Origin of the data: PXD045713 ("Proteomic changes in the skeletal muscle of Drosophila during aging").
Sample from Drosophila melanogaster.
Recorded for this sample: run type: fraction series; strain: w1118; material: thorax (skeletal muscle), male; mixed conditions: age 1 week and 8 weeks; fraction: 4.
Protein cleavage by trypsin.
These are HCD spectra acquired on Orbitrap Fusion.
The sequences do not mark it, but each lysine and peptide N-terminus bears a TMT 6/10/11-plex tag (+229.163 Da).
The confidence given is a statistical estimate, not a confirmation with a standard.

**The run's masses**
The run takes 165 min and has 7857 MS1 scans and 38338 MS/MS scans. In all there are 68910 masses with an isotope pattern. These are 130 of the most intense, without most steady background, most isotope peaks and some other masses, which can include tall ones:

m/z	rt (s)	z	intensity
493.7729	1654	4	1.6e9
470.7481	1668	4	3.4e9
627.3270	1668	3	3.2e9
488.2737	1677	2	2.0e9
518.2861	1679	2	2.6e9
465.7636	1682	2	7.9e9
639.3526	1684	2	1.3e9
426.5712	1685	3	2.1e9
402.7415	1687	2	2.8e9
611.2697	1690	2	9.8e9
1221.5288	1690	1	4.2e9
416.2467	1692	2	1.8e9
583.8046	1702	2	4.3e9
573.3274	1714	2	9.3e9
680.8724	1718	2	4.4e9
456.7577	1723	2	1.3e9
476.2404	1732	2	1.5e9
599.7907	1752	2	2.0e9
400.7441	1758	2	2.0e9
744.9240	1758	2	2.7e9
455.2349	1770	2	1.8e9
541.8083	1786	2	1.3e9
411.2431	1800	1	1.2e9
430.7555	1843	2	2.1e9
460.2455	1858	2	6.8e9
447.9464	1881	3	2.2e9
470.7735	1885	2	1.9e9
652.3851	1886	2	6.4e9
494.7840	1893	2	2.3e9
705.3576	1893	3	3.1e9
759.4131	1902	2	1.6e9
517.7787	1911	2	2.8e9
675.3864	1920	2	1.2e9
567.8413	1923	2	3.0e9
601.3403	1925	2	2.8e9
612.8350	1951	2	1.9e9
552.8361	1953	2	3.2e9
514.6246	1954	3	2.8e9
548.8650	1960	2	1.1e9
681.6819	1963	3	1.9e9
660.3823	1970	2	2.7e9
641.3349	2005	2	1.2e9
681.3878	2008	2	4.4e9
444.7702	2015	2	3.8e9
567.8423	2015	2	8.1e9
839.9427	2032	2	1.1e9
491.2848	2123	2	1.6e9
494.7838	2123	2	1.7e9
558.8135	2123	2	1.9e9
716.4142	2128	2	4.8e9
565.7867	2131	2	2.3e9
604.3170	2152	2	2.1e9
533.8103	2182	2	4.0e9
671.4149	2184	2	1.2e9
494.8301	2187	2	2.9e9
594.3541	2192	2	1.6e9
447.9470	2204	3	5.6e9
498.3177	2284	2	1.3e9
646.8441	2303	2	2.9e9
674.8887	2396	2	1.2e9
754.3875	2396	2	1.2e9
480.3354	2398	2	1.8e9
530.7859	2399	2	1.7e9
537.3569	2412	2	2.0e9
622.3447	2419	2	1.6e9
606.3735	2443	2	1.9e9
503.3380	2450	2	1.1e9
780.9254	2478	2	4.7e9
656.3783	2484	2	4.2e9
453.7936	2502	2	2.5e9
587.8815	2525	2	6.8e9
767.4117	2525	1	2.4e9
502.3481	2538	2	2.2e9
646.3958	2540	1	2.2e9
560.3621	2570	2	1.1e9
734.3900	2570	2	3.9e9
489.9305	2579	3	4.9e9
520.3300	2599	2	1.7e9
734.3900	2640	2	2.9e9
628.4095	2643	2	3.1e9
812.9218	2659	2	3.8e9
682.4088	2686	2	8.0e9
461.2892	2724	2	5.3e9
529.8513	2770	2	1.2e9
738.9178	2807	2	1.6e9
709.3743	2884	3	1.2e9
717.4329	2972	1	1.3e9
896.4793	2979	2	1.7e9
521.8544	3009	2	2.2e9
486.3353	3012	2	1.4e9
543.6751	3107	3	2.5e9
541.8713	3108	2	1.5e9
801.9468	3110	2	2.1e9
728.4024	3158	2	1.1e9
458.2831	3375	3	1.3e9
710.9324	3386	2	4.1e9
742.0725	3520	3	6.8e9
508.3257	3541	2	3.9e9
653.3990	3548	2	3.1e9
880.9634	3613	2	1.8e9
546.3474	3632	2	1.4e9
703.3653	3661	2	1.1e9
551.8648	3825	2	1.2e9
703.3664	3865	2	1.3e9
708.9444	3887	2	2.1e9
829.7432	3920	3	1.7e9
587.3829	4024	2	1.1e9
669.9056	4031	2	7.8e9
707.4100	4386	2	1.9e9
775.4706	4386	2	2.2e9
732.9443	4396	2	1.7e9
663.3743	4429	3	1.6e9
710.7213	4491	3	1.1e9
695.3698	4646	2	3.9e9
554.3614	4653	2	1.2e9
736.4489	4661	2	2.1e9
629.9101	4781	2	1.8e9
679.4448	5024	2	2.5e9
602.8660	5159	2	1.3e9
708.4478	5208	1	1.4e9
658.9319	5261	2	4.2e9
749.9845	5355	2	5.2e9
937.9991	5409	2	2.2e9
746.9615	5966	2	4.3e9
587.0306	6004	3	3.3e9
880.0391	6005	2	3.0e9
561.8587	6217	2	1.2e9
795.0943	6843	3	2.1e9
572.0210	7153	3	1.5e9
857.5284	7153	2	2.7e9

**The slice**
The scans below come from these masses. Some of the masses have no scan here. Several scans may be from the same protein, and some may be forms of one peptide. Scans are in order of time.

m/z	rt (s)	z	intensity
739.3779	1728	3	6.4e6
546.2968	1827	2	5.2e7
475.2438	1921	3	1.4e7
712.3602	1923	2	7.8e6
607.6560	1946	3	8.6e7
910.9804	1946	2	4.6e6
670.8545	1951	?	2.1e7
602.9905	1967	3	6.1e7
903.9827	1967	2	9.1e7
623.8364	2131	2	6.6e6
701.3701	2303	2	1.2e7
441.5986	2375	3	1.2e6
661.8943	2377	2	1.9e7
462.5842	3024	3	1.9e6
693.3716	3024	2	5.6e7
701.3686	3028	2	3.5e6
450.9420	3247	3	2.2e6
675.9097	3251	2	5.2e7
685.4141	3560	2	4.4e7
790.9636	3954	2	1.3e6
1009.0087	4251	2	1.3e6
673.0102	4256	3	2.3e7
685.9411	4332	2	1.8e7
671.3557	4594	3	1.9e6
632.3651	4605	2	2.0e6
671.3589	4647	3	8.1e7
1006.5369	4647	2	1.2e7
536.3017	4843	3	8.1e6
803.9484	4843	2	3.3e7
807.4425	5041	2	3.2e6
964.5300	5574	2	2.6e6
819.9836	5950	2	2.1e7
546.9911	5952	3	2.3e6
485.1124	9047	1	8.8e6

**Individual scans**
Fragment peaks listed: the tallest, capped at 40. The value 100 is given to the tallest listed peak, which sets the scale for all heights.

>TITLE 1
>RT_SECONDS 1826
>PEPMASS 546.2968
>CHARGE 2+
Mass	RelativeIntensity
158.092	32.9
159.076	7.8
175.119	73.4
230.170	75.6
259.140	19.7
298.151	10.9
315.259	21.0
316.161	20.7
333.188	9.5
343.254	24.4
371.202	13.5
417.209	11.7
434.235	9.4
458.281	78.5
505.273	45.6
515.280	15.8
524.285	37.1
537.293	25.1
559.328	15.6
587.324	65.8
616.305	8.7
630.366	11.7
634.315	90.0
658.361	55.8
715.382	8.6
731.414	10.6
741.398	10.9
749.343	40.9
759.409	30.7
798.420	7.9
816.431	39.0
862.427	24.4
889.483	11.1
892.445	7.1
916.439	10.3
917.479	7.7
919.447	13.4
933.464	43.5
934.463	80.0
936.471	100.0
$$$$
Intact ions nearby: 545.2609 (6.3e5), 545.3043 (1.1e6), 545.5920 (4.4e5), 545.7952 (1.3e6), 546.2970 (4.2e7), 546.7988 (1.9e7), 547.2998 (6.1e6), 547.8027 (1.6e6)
Rank 1: LDEATGTR
Match confidence: 0.99
From: Methionine--tRNA ligase, mitochondrial (MetRS-m, Q9VFL5)
Peak annotations: y1 at 175.119; y3 at 333.188; y4 at 434.235; y5 at 505.273; y6 at 634.315; y7 at 749.343; b1 at 343.254; b2 at 458.281; b3 at 587.324; b4 at 658.361; b5 at 759.409; b6 at 816.431; b7 at 917.479; y1-17 at 158.092; y2-17 at 259.140; y3-17 at 316.161; y4-17 at 417.209; y6-18 at 616.305; b5-18 at 741.398; b6-18 at 798.420; a1 at 315.259; a3 at 559.328; a4 at 630.366; a5 at 731.414; a7 at 889.483; parent-18(2+) at 537.293; int. TG at 159.076; intact tag at 230.170

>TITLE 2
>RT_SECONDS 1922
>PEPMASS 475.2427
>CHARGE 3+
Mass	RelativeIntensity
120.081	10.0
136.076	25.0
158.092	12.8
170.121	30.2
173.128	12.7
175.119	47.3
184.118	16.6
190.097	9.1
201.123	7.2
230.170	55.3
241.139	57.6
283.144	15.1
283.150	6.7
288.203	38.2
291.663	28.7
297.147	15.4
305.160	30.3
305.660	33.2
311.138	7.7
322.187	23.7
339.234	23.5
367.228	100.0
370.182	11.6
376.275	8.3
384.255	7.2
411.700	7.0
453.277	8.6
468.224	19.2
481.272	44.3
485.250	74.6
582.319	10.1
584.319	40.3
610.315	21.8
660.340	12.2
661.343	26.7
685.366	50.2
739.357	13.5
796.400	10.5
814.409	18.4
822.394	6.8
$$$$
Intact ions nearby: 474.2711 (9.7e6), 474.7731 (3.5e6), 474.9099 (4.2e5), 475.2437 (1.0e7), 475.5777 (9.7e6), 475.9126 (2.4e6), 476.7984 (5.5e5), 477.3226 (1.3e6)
Rank 1: HNEETVYFR
Match confidence: 0.99
From: Quaking related 58E-2, isoform A (qkr58E-2, Q9W254)
Peak annotations: y1 at 175.119; y2 at 322.187; y3 at 485.250; y4 at 584.319; y5 at 685.366; y6 at 814.409; b1 at 367.228; b1(2+) at 184.118; b2 at 481.272; b2(2+) at 241.139; b3 at 610.315; b3(2+) at 305.660; b4 at 739.357; b4(2+) at 370.182; y1-17 at 158.092; y2-17 at 305.160; y3-17 at 468.224; y6-18 at 796.400; b3-17(2+) at 297.147; b5-18 at 822.394; b5-18(2+) at 411.700; a1 at 339.234; a2 at 453.277; a3 at 582.319; int. TV-28 at 173.128; int. TV at 201.123; int. YF-28 at 283.144; int. YF at 311.138; imm(F) at 120.081; imm(Y) at 136.076; intact tag at 230.170

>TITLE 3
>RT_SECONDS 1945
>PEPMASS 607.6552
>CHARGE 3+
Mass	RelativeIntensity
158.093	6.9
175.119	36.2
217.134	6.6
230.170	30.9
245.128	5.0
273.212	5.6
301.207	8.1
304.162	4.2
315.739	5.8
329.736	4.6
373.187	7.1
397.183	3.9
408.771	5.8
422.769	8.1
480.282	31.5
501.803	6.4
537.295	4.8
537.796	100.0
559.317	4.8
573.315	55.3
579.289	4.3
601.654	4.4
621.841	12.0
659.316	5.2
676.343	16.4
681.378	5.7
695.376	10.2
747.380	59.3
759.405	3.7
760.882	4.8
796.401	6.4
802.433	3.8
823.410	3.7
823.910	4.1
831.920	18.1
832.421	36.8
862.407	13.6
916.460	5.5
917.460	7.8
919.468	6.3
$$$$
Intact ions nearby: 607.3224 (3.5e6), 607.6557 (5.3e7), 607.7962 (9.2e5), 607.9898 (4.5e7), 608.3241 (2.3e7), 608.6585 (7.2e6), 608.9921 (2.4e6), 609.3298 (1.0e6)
Rank 1: AKGEDDAPFQER
Match confidence: 0.99
From: GH08896p (Dmel\CG12024, Q8SZU6)
Peak annotations: y1 at 175.119; y2 at 304.162; y4 at 579.289; y5 at 676.343; y6 at 747.380; y7 at 862.407; y11(2+) at 760.882; b1 at 301.207; b2(2+) at 329.736; b4(2+) at 422.769; b5(2+) at 480.282; b6(2+) at 537.796; b7(2+) at 573.315; b8(2+) at 621.841; b9(2+) at 695.376; b10(2+) at 759.405; y1-17 at 158.093; y5-17 at 659.316; a1 at 273.212; parent-18(3+) at 601.654; int. PF-28 at 217.134; int. PF at 245.128; int. PFQ at 373.187; intact tag at 230.170

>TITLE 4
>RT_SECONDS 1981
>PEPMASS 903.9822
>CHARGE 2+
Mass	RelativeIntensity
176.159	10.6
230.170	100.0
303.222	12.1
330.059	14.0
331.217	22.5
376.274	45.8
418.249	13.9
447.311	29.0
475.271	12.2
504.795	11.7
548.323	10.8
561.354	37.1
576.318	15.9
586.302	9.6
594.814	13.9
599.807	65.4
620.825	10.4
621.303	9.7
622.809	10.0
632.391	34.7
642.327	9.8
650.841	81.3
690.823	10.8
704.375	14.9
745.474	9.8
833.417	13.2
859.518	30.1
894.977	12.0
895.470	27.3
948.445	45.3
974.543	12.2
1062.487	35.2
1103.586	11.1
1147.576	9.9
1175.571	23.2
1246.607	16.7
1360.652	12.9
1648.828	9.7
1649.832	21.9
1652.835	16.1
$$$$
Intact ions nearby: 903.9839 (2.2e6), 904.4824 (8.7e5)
Rank 1: TSGTQEDNLANAK
Match confidence: 0.99
From: SD23213p (Fim-RD, D0IQI3)
Peak annotations: y1 at 376.274; y2 at 447.311; y3 at 561.354; y4 at 632.391; y5 at 745.474; y6 at 859.518; y7 at 974.543; y8 at 1103.586; b1 at 331.217; b2 at 418.249; b3 at 475.271; b4 at 576.318; b5 at 704.375; b6 at 833.417; b7 at 948.445; b8 at 1062.487; b9 at 1175.571; b10 at 1246.607; b11 at 1360.652; a1 at 303.222; a4 at 548.323; a9 at 1147.576; parent-18(2+) at 894.977; parent-17(2+) at 895.470; intact tag at 230.170

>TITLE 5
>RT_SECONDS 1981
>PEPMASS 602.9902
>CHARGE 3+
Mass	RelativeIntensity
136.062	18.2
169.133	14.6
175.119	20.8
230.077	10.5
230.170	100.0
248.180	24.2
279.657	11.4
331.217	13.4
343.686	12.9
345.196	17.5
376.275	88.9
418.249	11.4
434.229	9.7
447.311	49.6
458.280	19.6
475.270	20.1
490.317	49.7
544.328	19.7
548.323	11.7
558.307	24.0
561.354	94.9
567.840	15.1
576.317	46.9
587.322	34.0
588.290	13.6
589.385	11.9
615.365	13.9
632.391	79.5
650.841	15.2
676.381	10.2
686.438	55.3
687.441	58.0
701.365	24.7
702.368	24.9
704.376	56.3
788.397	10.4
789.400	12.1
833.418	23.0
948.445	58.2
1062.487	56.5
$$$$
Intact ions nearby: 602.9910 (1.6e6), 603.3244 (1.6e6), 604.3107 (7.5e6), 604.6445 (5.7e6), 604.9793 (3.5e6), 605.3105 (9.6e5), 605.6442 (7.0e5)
Same neutral mass as scan 4, at another charge and at about the same time. Shared peaks include scan 4's b5, b6, b7, b8, y1, y2, y3 and y4.
Rank 1: TSGTQEDNLANAK
Match confidence: 0.99
From: SD23213p (Fim-RD, D0IQI3)
Peak annotations: y1 at 376.275; y2 at 447.311; y3 at 561.354; y4 at 632.391; b1 at 331.217; b2 at 418.249; b3 at 475.270; b4 at 576.317; b5 at 704.376; b6 at 833.418; b7 at 948.445; b8 at 1062.487; y3-17 at 544.328; y4-17 at 615.365; b4-18 at 558.307; a4 at 548.323; a5 at 676.381; int. DN at 230.077; intact tag at 230.170

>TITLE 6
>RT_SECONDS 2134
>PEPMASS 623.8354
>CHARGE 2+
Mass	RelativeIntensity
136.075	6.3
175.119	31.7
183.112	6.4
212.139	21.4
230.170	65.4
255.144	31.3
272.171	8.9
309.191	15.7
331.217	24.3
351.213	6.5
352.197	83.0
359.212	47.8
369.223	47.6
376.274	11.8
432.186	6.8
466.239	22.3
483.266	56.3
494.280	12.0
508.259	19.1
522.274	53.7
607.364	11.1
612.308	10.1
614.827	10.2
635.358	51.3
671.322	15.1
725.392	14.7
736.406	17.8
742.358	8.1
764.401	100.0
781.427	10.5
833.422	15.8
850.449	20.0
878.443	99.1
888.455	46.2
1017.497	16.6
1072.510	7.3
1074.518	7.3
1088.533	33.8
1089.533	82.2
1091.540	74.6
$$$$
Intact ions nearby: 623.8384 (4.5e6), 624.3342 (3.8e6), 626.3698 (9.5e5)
Rank 1: EYLENPPR
Match confidence: 0.99
From: Probable nucleoporin Nup54 (Nup54, Q9V6B9)
Peak annotations: y1 at 175.119; y2 at 272.171; y3 at 369.223; y4 at 483.266; y5 at 612.308; y6 at 725.392; y7 at 888.455; b1 at 359.212; b2 at 522.274; b3 at 635.358; b4 at 764.401; b5 at 878.443; y2-17 at 255.144; y3-18 at 351.213; y3-17 at 352.197; y4-17 at 466.239; a1 at 331.217; a2 at 494.280; a3 at 607.364; a4 at 736.406; a5 at 850.449; parent-18(2+) at 614.827; imm(Y) at 136.075; intact tag at 230.170

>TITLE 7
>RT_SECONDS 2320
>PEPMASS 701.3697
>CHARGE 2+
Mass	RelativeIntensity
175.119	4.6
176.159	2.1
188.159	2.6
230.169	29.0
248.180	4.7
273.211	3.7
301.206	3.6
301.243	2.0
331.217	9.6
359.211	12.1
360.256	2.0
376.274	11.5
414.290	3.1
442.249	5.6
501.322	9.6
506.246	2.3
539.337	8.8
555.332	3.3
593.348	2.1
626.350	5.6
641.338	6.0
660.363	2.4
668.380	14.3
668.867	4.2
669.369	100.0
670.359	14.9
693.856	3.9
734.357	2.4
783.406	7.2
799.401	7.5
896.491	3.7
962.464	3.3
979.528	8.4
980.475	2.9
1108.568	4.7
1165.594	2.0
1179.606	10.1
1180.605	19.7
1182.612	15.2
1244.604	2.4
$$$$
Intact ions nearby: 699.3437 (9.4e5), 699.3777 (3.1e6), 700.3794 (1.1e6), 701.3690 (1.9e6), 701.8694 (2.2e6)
Rank 1: EM(ox)IDEYK
Match confidence: 0.99
From: SD23213p (Fim-RD, D0IQI3)
Peak annotations: y1 at 376.274; y2 at 539.337; y3 at 668.380; y4 at 783.406; y5 at 896.491; b1 at 359.211; b2 at 506.246; b4 at 734.357; y6-64 at 979.528; b2-64 at 442.249; b3-64 at 555.332; b4-64 at 670.359; b5-64 at 799.401; b6-64 at 962.464; a1 at 331.217; parent-64(2+) at 669.369; intact tag at 230.169

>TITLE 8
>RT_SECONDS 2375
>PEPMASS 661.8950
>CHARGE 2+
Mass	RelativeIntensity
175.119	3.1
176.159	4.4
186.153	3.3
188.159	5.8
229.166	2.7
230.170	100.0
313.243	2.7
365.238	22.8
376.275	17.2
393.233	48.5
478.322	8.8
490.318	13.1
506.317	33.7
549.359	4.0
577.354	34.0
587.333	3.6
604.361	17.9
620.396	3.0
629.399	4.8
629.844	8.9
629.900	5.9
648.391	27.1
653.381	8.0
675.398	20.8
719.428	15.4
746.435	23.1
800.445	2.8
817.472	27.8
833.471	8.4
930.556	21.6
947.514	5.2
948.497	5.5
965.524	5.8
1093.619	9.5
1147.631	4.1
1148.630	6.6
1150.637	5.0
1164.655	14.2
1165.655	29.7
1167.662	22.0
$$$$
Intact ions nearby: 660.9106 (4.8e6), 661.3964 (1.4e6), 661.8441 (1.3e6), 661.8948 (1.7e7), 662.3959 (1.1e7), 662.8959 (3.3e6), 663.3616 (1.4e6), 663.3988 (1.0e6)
Rank 1: YLAAANNK
Match confidence: 0.99
From: Protein LST8 homolog (Lst8, Q9W328)
Peak annotations: y1 at 376.275; y2 at 490.318; y3 at 604.361; y4 at 675.398; y5 at 746.435; y6 at 817.472; y7 at 930.556; b1 at 393.233; b2 at 506.317; b3 at 577.354; b4 at 648.391; b5 at 719.428; b6 at 833.471; b7 at 947.514; y3-17 at 587.333; y6-17 at 800.445; a1 at 365.238; a2 at 478.322; a3 at 549.359; a4 at 620.396; parent-17(2+) at 653.381; intact tag at 230.170

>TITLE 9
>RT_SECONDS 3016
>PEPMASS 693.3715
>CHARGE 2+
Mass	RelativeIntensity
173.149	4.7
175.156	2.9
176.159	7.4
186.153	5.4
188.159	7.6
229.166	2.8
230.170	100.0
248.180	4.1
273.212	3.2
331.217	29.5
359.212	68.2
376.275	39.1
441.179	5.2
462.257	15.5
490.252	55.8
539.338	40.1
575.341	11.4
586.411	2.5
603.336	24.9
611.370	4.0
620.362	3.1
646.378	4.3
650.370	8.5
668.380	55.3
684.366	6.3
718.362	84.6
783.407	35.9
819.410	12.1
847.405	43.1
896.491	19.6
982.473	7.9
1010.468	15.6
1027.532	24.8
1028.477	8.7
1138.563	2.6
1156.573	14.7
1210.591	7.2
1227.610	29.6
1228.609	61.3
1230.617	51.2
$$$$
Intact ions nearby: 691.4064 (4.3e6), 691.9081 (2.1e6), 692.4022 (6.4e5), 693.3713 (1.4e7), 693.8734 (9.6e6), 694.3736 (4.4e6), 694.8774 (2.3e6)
Compared with scan 7, this peptide measures about 16.00 Da lighter. Shared peaks include that scan's b1, y1, y2, y3, y4 and y5. Shifted by that mass: scan 7's b2 to 490.252, b4 to 718.362.
Rank 1: EMIDEYK
Match confidence: 0.99
From: SD23213p (Fim-RD, D0IQI3)
Peak annotations: y1 at 376.275; y2 at 539.338; y3 at 668.380; y4 at 783.407; y5 at 896.491; y6 at 1027.532; b1 at 359.212; b2 at 490.252; b3 at 603.336; b4 at 718.362; b5 at 847.405; b6 at 1010.468; y3-18 at 650.370; a1 at 331.217; a2 at 462.257; a3 at 575.341; a5 at 819.410; a6 at 982.473; parent-18(2+) at 684.366; intact tag at 230.170

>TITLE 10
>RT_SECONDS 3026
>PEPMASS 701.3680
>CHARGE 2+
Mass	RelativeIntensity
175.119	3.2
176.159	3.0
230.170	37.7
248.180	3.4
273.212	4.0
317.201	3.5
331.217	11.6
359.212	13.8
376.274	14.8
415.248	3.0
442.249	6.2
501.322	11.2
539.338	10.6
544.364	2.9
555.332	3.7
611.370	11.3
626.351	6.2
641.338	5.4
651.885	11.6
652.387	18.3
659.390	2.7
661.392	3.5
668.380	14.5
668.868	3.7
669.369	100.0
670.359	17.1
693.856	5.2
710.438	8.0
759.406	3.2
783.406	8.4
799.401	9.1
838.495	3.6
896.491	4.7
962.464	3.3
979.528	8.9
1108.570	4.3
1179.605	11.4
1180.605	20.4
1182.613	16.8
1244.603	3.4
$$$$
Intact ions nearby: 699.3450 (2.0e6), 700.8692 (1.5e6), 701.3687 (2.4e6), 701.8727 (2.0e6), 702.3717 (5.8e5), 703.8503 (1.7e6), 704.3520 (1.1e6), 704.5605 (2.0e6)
The same precursor as scan 7, but 12 min later. The peaks in common include that scan's b1, y1, y2, y3, y4 and y5.
Rank 1: EM(ox)IDEYK
Match confidence: 0.99
From: SD23213p (Fim-RD, D0IQI3)
Peak annotations: y1 at 376.274; y2 at 539.338; y3 at 668.380; y4 at 783.406; y5 at 896.491; b1 at 359.212; y6-64 at 979.528; b2-64 at 442.249; b3-64 at 555.332; b4-64 at 670.359; b5-64 at 799.401; b6-64 at 962.464; a1 at 331.217; parent-64(2+) at 669.369; intact tag at 230.170

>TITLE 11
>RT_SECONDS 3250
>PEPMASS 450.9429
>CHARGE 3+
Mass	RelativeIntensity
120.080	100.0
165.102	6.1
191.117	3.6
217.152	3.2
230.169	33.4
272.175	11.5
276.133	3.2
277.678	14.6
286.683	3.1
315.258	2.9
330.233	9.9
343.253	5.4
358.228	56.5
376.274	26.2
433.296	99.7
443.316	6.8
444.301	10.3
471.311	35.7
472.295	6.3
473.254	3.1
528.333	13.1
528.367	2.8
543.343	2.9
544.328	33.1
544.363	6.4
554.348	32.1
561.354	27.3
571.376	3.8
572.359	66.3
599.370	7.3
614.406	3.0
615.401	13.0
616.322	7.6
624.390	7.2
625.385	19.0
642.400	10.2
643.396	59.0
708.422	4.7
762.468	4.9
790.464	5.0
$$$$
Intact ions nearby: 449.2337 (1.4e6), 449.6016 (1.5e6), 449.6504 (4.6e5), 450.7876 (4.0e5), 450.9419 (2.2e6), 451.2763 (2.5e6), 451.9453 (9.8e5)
Rank 1: QLTAFQGK
Match confidence: 0.99
From: SD23213p (Fim-RD, D0IQI3)
Peak annotations: y1 at 376.274; y2 at 433.296; y2(2+) at 217.152; y3 at 561.354; y4 at 708.422; b1 at 358.228; b2 at 471.311; b3 at 572.359; b4 at 643.396; b5 at 790.464; y3-18 at 543.343; y3-17 at 544.328; b3-18 at 554.348; b4-18 at 625.385; a1 at 330.233; a2 at 443.316; a3 at 544.363; a4 at 615.401; a5 at 762.468; int. FQ at 276.133; imm(F) at 120.080; intact tag at 230.169

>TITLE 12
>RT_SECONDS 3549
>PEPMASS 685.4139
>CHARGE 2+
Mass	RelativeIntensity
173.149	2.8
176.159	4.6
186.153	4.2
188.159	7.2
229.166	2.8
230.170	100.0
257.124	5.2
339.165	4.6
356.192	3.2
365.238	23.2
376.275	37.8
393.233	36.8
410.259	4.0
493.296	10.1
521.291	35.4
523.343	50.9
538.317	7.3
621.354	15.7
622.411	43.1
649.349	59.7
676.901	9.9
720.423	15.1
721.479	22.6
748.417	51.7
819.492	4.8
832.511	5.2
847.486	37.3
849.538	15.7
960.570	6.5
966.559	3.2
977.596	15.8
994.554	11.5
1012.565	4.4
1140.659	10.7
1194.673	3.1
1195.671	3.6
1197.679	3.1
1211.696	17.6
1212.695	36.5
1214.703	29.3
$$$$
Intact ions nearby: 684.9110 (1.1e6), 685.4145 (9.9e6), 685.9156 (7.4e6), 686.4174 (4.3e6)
Rank 1: YQQVVFK
Match confidence: 0.99
From: Eukaryotic translation initiation factor 3 subunit H (eIF3h, Q9U9Q4)
Peak annotations: y1 at 376.275; y2 at 523.343; y3 at 622.411; y4 at 721.479; y5 at 849.538; y6 at 977.596; b1 at 393.233; b2 at 521.291; b3 at 649.349; b4 at 748.417; b5 at 847.486; b6 at 994.554; y5-17 at 832.511; y6-17 at 960.570; a1 at 365.238; a2 at 493.296; a3 at 621.354; a4 at 720.423; a5 at 819.492; a6 at 966.559; parent-17(2+) at 676.901; int. QQ at 257.124; int. QQV at 356.192; intact tag at 230.170

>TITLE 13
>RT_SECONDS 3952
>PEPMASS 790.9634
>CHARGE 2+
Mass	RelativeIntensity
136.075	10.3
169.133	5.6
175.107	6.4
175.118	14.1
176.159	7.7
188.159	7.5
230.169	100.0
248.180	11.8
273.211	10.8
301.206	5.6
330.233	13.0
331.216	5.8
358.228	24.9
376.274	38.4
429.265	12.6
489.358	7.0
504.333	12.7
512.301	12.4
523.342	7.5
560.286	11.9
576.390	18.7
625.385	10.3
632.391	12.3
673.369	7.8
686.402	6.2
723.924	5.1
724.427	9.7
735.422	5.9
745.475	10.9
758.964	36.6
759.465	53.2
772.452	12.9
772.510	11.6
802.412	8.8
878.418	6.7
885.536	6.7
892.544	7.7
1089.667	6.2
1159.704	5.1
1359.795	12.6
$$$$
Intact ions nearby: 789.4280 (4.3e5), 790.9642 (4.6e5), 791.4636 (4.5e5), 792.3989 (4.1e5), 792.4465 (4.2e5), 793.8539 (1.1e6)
Rank 1: QAM(ox)LFLQQK
Match confidence: 0.99
From: Endoribonuclease Arlr (Arlr, Q9VZ49)
Peak annotations: y1 at 376.274; y2 at 504.333; y3 at 632.391; y4 at 745.475; y5 at 892.544; b1 at 358.228; b2 at 429.265; y8-64 at 1159.704; b3-64 at 512.301; b4-64 at 625.385; b5-64 at 772.452; b6-64 at 885.536; a1 at 330.233; parent-64(2+) at 758.964; intact tag at 230.169; parent-64(2+)+i at 759.465

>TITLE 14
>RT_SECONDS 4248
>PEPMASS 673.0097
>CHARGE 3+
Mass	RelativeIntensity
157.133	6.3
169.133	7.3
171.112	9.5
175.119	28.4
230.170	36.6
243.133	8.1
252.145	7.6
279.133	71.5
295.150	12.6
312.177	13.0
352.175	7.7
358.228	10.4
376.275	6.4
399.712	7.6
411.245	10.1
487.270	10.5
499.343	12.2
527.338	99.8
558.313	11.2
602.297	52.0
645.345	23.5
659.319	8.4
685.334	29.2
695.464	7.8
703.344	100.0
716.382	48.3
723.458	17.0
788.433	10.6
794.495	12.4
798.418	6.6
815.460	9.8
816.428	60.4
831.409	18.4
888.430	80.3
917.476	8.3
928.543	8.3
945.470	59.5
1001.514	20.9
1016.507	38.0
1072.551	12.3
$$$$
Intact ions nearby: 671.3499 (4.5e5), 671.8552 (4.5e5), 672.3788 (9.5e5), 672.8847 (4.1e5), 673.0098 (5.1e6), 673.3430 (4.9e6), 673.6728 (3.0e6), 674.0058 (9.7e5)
Rank 1: QEDTLEALGDASFVHR
Match confidence: 0.99
From: Integrin alpha-PS2 (if, P12080)
Peak annotations: y1 at 175.119; y2 at 312.177; y3 at 411.245; y4 at 558.313; y5 at 645.345; y6 at 716.382; y7 at 831.409; y8 at 888.430; y9 at 1001.514; y10 at 1072.551; b1 at 358.228; b2 at 487.270; b3 at 602.297; b4 at 703.344; b5 at 816.428; b6 at 945.470; b7 at 1016.507; y2-17 at 295.150; b4-18 at 685.334; b5-18 at 798.418; a5 at 788.433; a6 at 917.476; int. LG at 171.112; int. LE at 243.133; intact tag at 230.170

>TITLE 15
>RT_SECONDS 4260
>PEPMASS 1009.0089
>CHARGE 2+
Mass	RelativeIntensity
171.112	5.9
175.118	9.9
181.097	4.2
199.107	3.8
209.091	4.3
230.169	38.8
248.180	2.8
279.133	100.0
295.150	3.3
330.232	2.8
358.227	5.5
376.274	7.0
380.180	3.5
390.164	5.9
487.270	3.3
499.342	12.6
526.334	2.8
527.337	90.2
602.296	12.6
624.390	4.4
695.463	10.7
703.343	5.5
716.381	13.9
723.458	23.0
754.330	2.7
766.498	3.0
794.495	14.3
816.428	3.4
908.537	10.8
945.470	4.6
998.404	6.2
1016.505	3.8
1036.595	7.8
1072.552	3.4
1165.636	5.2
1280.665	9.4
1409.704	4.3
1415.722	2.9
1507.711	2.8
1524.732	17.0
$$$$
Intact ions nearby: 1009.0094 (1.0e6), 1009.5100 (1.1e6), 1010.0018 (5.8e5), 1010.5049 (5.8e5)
Same neutral mass as scan 14, at another charge and at about the same time. Recurring here: scan 14's b3, b4, b5, b6, b7, y1, y6 and y10.
Rank 1: QEDTLEALGDASFVHR
Match confidence: 0.99
From: Integrin alpha-PS2 (if, P12080)
Peak annotations: y1 at 175.118; y6 at 716.381; y10 at 1072.552; y13 at 1415.722; b1 at 358.227; b2 at 487.270; b3 at 602.296; b4 at 703.343; b5 at 816.428; b6 at 945.470; b7 at 1016.505; y2-17 at 295.150; a1 at 330.232; intact tag at 230.169

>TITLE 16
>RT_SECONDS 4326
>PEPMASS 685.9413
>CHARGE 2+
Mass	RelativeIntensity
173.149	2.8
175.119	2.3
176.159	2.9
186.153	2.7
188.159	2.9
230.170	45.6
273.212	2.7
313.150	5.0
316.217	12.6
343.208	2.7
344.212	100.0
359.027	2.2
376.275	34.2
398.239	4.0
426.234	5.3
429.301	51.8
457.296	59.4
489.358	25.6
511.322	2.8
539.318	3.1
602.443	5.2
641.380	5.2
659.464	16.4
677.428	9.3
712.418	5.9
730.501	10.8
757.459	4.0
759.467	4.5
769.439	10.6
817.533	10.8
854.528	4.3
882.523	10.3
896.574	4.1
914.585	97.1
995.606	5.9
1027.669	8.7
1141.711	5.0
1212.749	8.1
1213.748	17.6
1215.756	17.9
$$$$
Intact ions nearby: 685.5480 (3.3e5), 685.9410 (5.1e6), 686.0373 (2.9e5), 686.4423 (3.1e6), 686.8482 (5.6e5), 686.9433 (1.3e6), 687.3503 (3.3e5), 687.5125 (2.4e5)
Rank 1: NIPSAGILK
Match confidence: 0.99
From: Phosphatidate cytidylyltransferase, mitochondrial (CG33331, Q8INF2)
Peak annotations: y1 at 376.275; y2 at 489.358; y3 at 602.443; y4 at 659.464; y5 at 730.501; y6 at 817.533; y7 at 914.585; y8 at 1027.669; b1 at 344.212; b2 at 457.296; b4 at 641.380; b5 at 712.418; b6 at 769.439; b7 at 882.523; b8 at 995.606; y7-18 at 896.574; a1 at 316.217; a2 at 429.301; a7 at 854.528; parent-17(2+) at 677.428; int. PSAG at 313.150; int. PSAGI at 426.234; int. PSAGIL at 539.318; intact tag at 230.170

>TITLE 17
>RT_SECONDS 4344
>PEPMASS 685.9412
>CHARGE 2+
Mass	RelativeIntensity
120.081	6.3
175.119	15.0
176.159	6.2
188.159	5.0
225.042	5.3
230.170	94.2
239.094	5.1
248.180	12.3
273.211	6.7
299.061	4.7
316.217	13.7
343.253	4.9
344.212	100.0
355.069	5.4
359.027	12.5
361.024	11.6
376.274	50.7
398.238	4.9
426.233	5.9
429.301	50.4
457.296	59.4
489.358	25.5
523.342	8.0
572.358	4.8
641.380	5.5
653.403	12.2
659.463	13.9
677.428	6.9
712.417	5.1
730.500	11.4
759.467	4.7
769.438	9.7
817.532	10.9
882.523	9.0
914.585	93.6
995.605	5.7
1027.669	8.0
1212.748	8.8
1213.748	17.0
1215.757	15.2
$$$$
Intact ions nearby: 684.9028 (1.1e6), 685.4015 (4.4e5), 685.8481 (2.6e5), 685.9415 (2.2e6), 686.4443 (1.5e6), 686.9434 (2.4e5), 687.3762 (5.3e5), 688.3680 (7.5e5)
Same precursor as scan 16 and at about the same time. The peaks in common include that scan's b8, y1, y2, y4, y5, y6, y7 and y8.
Rank 1: NIPSAGILK
Match confidence: 0.99
From: Phosphatidate cytidylyltransferase, mitochondrial (CG33331, Q8INF2)
Peak annotations: y1 at 376.274; y2 at 489.358; y4 at 659.463; y5 at 730.500; y6 at 817.532; y7 at 914.585; y8 at 1027.669; b1 at 344.212; b2 at 457.296; b4 at 641.380; b5 at 712.417; b6 at 769.438; b7 at 882.523; b8 at 995.605; a1 at 316.217; a2 at 429.301; parent-17(2+) at 677.428; int. PSAGI at 426.233; intact tag at 230.170

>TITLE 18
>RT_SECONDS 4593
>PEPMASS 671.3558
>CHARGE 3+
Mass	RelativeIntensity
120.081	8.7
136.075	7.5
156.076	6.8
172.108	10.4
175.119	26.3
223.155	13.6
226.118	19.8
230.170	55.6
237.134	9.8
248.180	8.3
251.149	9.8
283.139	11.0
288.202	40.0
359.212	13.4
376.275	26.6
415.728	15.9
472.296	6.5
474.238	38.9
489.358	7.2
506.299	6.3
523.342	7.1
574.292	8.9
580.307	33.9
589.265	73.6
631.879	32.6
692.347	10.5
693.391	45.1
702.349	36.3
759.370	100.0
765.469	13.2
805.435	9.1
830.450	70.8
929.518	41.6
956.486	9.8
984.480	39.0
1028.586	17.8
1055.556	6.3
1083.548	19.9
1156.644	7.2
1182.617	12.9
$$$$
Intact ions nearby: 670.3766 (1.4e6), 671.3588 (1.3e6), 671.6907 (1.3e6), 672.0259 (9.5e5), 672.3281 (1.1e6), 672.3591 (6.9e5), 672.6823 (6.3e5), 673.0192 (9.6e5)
Rank 1: EDDIGPQVVHIYEIR
Match confidence: 0.99
From: Integrin alpha-PS2 (if, P12080)
Peak annotations: y1 at 175.119; y2 at 288.202; y4 at 580.307; y5 at 693.391; y6 at 830.450; y6(2+) at 415.728; y7 at 929.518; y8 at 1028.586; y9 at 1156.644; b1 at 359.212; b2 at 474.238; b3 at 589.265; b4 at 702.349; b5 at 759.370; b7 at 984.480; b8 at 1083.548; b9 at 1182.617; a7 at 956.486; a8 at 1055.556; int. HI-28 at 223.155; int. PQ at 226.118; int. VH at 237.134; int. HI at 251.149; int. GPQ at 283.139; imm(Y) at 136.075; intact tag at 230.170

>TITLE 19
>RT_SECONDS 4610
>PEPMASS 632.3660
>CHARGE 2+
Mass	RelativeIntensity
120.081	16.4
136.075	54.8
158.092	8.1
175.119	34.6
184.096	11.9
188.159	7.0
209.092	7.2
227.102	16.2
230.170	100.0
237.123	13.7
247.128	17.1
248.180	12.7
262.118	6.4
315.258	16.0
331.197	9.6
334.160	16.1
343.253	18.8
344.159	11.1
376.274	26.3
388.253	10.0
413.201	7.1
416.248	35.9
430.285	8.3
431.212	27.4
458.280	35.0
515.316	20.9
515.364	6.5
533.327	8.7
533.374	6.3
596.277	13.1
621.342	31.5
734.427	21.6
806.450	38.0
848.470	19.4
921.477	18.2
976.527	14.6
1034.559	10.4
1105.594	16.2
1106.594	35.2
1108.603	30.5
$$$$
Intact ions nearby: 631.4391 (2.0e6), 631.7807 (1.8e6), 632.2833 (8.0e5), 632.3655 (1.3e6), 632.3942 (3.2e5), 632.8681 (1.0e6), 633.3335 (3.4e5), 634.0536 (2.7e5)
Rank 1: LDYLNQLR
Match confidence: 0.99
From: Transcription termination factor 5, mitochondrial (mTerf5, Q9VEB4)
Peak annotations: y1 at 175.119; y6 at 806.450; y7 at 921.477; b1 at 343.253; b2 at 458.280; b3 at 621.342; b4 at 734.427; b5 at 848.470; b6 at 976.527; y1-17 at 158.092; a1 at 315.258; a2 at 430.285; imm(Y) at 136.075; intact tag at 230.170

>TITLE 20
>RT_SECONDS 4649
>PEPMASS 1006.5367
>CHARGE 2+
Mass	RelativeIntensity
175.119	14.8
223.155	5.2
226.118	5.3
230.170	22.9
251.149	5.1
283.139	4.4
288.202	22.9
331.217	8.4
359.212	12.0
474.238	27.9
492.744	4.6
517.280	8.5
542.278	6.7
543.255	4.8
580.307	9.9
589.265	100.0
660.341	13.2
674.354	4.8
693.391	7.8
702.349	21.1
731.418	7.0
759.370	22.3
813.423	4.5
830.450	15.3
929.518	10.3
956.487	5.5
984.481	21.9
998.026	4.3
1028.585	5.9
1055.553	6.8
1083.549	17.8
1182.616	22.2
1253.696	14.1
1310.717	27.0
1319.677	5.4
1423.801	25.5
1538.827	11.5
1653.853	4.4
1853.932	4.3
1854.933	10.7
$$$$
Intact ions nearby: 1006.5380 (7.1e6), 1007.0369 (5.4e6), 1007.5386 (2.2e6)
Same neutral mass as scan 18, in a different charge state. Recurring here: scan 18's b9, y1, y2, y4, y5, y6, y7 and y8.
Rank 1: EDDIGPQVVHIYEIR
Match confidence: 0.99
From: Integrin alpha-PS2 (if, P12080)
Peak annotations: y1 at 175.119; y2 at 288.202; y4 at 580.307; y5 at 693.391; y6 at 830.450; y7 at 929.518; y8 at 1028.585; y10 at 1253.696; y11 at 1310.717; y12 at 1423.801; y13 at 1538.827; y14 at 1653.853; b1 at 359.212; b2 at 474.238; b3 at 589.265; b4 at 702.349; b5 at 759.370; b7 at 984.481; b8 at 1083.549; b9 at 1182.616; b10 at 1319.677; b10(2+) at 660.341; y6-17 at 813.423; a1 at 331.217; a4 at 674.354; a7 at 956.487; a8 at 1055.553; parent-17(2+) at 998.026; int. HI-28 at 223.155; int. PQ at 226.118; int. HI at 251.149; int. GPQ at 283.139; int. HIYE at 543.255; intact tag at 230.170

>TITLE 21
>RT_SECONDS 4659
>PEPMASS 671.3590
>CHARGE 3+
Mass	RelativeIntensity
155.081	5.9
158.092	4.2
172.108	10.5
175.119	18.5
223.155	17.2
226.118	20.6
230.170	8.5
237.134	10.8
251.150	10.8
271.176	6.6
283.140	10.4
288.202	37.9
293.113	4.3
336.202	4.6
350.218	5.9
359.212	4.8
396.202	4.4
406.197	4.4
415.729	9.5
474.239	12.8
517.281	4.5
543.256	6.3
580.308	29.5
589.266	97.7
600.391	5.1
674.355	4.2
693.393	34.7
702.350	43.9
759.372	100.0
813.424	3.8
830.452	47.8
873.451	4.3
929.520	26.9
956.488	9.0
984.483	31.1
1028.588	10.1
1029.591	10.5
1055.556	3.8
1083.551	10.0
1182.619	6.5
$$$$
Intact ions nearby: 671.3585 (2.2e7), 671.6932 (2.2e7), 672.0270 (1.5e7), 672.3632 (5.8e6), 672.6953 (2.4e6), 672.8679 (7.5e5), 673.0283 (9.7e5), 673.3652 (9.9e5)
Same neutral mass as scan 20, in a different charge state and at about the same time. Shared peaks include that scan's b9, y1, y2, y4, y5, y6, y7 and y8.
Rank 1: EDDIGPQVVHIYEIR
Match confidence: 0.99
From: Integrin alpha-PS2 (if, P12080)
Peak annotations: y1 at 175.119; y2 at 288.202; y4 at 580.308; y5 at 693.393; y6 at 830.452; y6(2+) at 415.729; y7 at 929.520; y8 at 1028.588; b1 at 359.212; b2 at 474.239; b3 at 589.266; b4 at 702.350; b5 at 759.372; b7 at 984.483; b8 at 1083.551; b9 at 1182.619; y1-17 at 158.092; y2-17 at 271.176; y6-17 at 813.424; a4 at 674.355; a7 at 956.488; a8 at 1055.556; int. GP at 155.081; int. HI-28 at 223.155; int. PQ at 226.118; int. VH at 237.134; int. HI at 251.150; int. GPQ at 283.140; int. YE at 293.113; int. VVH at 336.202; int. VHI at 350.218; int. IYE at 406.197; int. HIYE at 543.256; intact tag at 230.170; y8+i at 1029.591

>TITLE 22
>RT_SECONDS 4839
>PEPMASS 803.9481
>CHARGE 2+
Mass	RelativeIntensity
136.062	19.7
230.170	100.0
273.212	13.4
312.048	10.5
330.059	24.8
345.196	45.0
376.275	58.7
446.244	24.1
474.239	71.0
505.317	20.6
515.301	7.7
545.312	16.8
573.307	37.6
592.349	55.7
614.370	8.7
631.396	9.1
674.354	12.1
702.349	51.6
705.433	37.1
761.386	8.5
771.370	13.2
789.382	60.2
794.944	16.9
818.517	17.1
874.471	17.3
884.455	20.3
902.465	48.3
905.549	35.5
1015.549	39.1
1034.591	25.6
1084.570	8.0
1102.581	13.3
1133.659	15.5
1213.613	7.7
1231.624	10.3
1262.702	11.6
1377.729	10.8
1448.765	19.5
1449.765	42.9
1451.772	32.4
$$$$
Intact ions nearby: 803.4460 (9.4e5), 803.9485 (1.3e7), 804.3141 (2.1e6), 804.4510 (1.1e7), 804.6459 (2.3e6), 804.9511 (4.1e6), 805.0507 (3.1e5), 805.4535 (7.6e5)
Rank 1: DEVESLLSEK
Match confidence: 0.99
From: Serine/threonine-protein kinase N (Pkn, A1Z7T0)
Peak annotations: y1 at 376.275; y2 at 505.317; y3 at 592.349; y4 at 705.433; y5 at 818.517; y6 at 905.549; y7 at 1034.591; y8 at 1133.659; y9 at 1262.702; b1 at 345.196; b2 at 474.239; b3 at 573.307; b4 at 702.349; b5 at 789.382; b6 at 902.465; b7 at 1015.549; b8 at 1102.581; b9 at 1231.624; b5-18 at 771.370; b6-18 at 884.455; b8-18 at 1084.570; b9-18 at 1213.613; a2 at 446.244; a3 at 545.312; a4 at 674.354; a5 at 761.386; a6 at 874.471; parent-18(2+) at 794.944; intact tag at 230.170

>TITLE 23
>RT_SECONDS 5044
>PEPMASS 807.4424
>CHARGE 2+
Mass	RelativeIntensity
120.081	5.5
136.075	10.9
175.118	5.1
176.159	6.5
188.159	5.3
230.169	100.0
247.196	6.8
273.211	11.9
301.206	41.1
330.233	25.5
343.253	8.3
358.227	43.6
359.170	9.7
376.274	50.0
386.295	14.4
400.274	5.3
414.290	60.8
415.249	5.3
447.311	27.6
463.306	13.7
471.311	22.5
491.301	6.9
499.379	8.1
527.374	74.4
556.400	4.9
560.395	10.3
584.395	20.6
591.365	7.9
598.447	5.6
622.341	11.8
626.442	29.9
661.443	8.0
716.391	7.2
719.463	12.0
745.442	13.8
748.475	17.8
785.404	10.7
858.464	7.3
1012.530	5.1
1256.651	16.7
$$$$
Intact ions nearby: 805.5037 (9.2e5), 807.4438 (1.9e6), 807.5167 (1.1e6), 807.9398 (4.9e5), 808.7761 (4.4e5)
Rank 1: QPFNLYMDK
Match confidence: 0.99
From: Large ribosomal subunit protein mL38 (mRpL38, Q9VY48)
Peak annotations: y1 at 376.274; y2 at 491.301; y3 at 622.341; y4 at 785.404; y6 at 1012.530; y8 at 1256.651; b1 at 358.227; b4 at 716.391; a1 at 330.233; int. PFN at 359.170; imm(F) at 120.081; imm(Y) at 136.075; intact tag at 230.169

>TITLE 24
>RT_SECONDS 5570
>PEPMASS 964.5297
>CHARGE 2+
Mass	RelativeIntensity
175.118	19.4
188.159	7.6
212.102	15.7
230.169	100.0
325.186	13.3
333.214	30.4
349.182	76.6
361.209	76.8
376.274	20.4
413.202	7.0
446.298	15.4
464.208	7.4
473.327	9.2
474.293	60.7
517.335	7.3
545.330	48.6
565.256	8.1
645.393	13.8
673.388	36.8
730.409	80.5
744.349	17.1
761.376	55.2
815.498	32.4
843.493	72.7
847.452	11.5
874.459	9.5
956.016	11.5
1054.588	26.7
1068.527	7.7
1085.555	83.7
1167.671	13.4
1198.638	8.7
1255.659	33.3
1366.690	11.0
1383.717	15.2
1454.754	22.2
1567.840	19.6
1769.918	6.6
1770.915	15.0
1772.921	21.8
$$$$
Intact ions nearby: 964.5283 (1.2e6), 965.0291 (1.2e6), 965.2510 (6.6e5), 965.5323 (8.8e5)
Rank 1: MLAQGLPNIPVTDSSR
Match confidence: 0.99
From: Otefin (Ote, P20240)
Peak annotations: y1 at 175.118; y3 at 349.182; y4 at 464.208; y5 at 565.256; y7 at 761.376; y8 at 874.459; y10 at 1085.555; y11 at 1198.638; y12 at 1255.659; y13 at 1383.717; y14 at 1454.754; y15 at 1567.840; b1 at 361.209; b2 at 474.293; b3 at 545.330; b4 at 673.388; b5 at 730.409; b6 at 843.493; b8 at 1054.588; b9 at 1167.671; y7-17 at 744.349; y10-17 at 1068.527; y13-17 at 1366.690; a1 at 333.214; a2 at 446.298; a3 at 517.335; a4 at 645.393; a6 at 815.498; parent-17(2+) at 956.016; int. PN at 212.102; int. LPN at 325.186; int. PVTD at 413.202; intact tag at 230.169

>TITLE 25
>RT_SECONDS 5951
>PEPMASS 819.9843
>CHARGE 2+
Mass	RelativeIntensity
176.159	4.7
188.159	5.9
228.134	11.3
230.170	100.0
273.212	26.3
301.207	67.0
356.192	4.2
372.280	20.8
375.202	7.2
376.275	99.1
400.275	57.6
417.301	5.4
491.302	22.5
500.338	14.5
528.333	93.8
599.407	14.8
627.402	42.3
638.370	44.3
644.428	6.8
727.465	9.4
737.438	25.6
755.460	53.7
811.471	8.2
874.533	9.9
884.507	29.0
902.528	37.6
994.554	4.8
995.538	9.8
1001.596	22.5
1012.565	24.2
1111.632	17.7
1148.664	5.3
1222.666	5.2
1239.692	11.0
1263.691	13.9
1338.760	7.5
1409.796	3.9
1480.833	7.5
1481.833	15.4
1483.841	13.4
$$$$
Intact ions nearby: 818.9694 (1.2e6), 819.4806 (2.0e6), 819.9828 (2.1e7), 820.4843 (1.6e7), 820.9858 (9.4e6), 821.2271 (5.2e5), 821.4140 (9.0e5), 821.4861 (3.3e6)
Rank 1: AVQVQFVFDK
Match confidence: 0.99
From: Carboxylic ester hydrolase (alpha-Est7, Q9VIB5)
Peak annotations: y1 at 376.275; y2 at 491.302; y3 at 638.370; y4 at 737.438; y5 at 884.507; y6 at 1012.565; y7 at 1111.632; y8 at 1239.692; y9 at 1338.760; b1 at 301.207; b2 at 400.275; b3 at 528.333; b4 at 627.402; b5 at 755.460; b6 at 902.528; b7 at 1001.596; b8 at 1148.664; b9 at 1263.691; y6-18 at 994.554; y6-17 at 995.538; y8-17 at 1222.666; a1 at 273.212; a2 at 372.280; a3 at 500.338; a4 at 599.407; a5 at 727.465; a6 at 874.533; parent-17(2+) at 811.471; int. VQ at 228.134; int. QVQ at 356.192; int. VQF at 375.202; intact tag at 230.170

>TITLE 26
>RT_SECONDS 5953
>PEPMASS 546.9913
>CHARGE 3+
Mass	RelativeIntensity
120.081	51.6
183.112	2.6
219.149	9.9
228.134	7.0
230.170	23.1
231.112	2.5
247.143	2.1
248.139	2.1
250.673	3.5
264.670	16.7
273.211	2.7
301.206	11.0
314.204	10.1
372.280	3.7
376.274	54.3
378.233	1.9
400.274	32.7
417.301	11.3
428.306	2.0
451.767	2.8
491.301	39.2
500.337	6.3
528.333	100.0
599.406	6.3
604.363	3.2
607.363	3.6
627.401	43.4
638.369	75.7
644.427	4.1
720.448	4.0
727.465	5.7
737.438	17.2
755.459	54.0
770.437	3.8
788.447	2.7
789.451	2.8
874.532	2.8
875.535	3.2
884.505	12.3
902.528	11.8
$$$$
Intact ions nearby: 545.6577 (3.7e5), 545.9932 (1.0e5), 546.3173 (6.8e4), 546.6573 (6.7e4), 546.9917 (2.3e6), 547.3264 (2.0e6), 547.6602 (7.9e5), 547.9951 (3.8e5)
Same neutral mass as scan 25, at another charge and at about the same time. Recurring here: scan 25's b4, b5, b6, y1, y2, y3, y4 and y5.
Rank 1: AVQVQFVFDK
Match confidence: 0.99
From: Carboxylic ester hydrolase (alpha-Est7, Q9VIB5)
Peak annotations: y1 at 376.274; y2 at 491.301; y3 at 638.369; y4 at 737.438; y5 at 884.505; b1 at 301.206; b2 at 400.274; b3 at 528.333; b4 at 627.401; b5 at 755.459; b6 at 902.528; a1 at 273.211; a2 at 372.280; a3 at 500.337; a4 at 599.406; a5 at 727.465; a6 at 874.532; int. FV-28 at 219.149; int. VQ at 228.134; int. FV at 247.143; imm(F) at 120.081; intact tag at 230.170

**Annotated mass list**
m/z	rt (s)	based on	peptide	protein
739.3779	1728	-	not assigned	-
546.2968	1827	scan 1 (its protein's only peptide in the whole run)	LDEATGTR	MetRS-m (rests on one peptide)
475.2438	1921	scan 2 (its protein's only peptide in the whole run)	HNEETVYFR	qkr58E-2 (rests on one peptide)
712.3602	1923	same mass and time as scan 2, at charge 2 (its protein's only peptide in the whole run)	HNEETVYFR	qkr58E-2 (rests on one peptide)
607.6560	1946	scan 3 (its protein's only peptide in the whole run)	AKGEDDAPFQER	GH08896p (Q8SZU6) (rests on one peptide)
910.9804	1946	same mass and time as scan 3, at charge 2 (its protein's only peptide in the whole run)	AKGEDDAPFQER	GH08896p (Q8SZU6) (rests on one peptide)
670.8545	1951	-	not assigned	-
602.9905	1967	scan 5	TSGTQEDNLANAK	Fim-RD
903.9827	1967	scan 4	TSGTQEDNLANAK	Fim-RD
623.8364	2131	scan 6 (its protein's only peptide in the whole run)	EYLENPPR	Nup54 (rests on one peptide)
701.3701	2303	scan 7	EM(ox)IDEYK	Fim-RD
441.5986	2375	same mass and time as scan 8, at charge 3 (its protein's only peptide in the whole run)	YLAAANNK	Lst8 (rests on one peptide)
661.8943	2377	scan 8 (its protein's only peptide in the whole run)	YLAAANNK	Lst8 (rests on one peptide)
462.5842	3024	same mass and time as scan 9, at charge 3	EMIDEYK	Fim-RD
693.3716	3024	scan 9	EMIDEYK	Fim-RD
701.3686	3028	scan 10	EM(ox)IDEYK	Fim-RD
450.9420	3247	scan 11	QLTAFQGK	Fim-RD
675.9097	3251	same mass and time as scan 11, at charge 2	QLTAFQGK	Fim-RD
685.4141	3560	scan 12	YQQVVFK	eIF3h
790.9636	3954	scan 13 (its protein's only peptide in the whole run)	QAM(ox)LFLQQK	Arlr (rests on one peptide)
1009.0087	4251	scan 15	QEDTLEALGDASFVHR	if
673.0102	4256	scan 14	QEDTLEALGDASFVHR	if
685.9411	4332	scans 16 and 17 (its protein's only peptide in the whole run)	NIPSAGILK	CG33331 (rests on one peptide)
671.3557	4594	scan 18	EDDIGPQVVHIYEIR	if
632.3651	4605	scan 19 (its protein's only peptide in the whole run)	LDYLNQLR	mTerf5 (rests on one peptide)
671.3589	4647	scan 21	EDDIGPQVVHIYEIR	if
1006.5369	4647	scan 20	EDDIGPQVVHIYEIR	if
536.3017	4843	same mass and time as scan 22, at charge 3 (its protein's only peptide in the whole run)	DEVESLLSEK	Pkn (rests on one peptide)
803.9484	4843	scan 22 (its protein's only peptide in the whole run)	DEVESLLSEK	Pkn (rests on one peptide)
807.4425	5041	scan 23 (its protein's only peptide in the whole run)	QPFNLYMDK	mRpL38 (rests on one peptide)
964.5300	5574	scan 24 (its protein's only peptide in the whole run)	MLAQGLPNIPVTDSSR	Ote (rests on one peptide)
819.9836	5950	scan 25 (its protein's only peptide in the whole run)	AVQVQFVFDK	alpha-Est7 (rests on one peptide)
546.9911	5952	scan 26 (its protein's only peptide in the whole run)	AVQVQFVFDK	alpha-Est7 (rests on one peptide)
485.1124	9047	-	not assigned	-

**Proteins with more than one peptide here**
- Scans 4, 5, 7, 9, 10 and 11: 3 peptides of SD23213p (Fim-RD, D0IQI3). These scans cover residues 58-64, 67-74 and 569-581 of its 641 residues.
- Scans 14, 15, 18, 20 and 21: 2 peptides of Integrin alpha-PS2 (if, P12080). These scans cover residues 837-851 and 977-992 of its 1396 residues.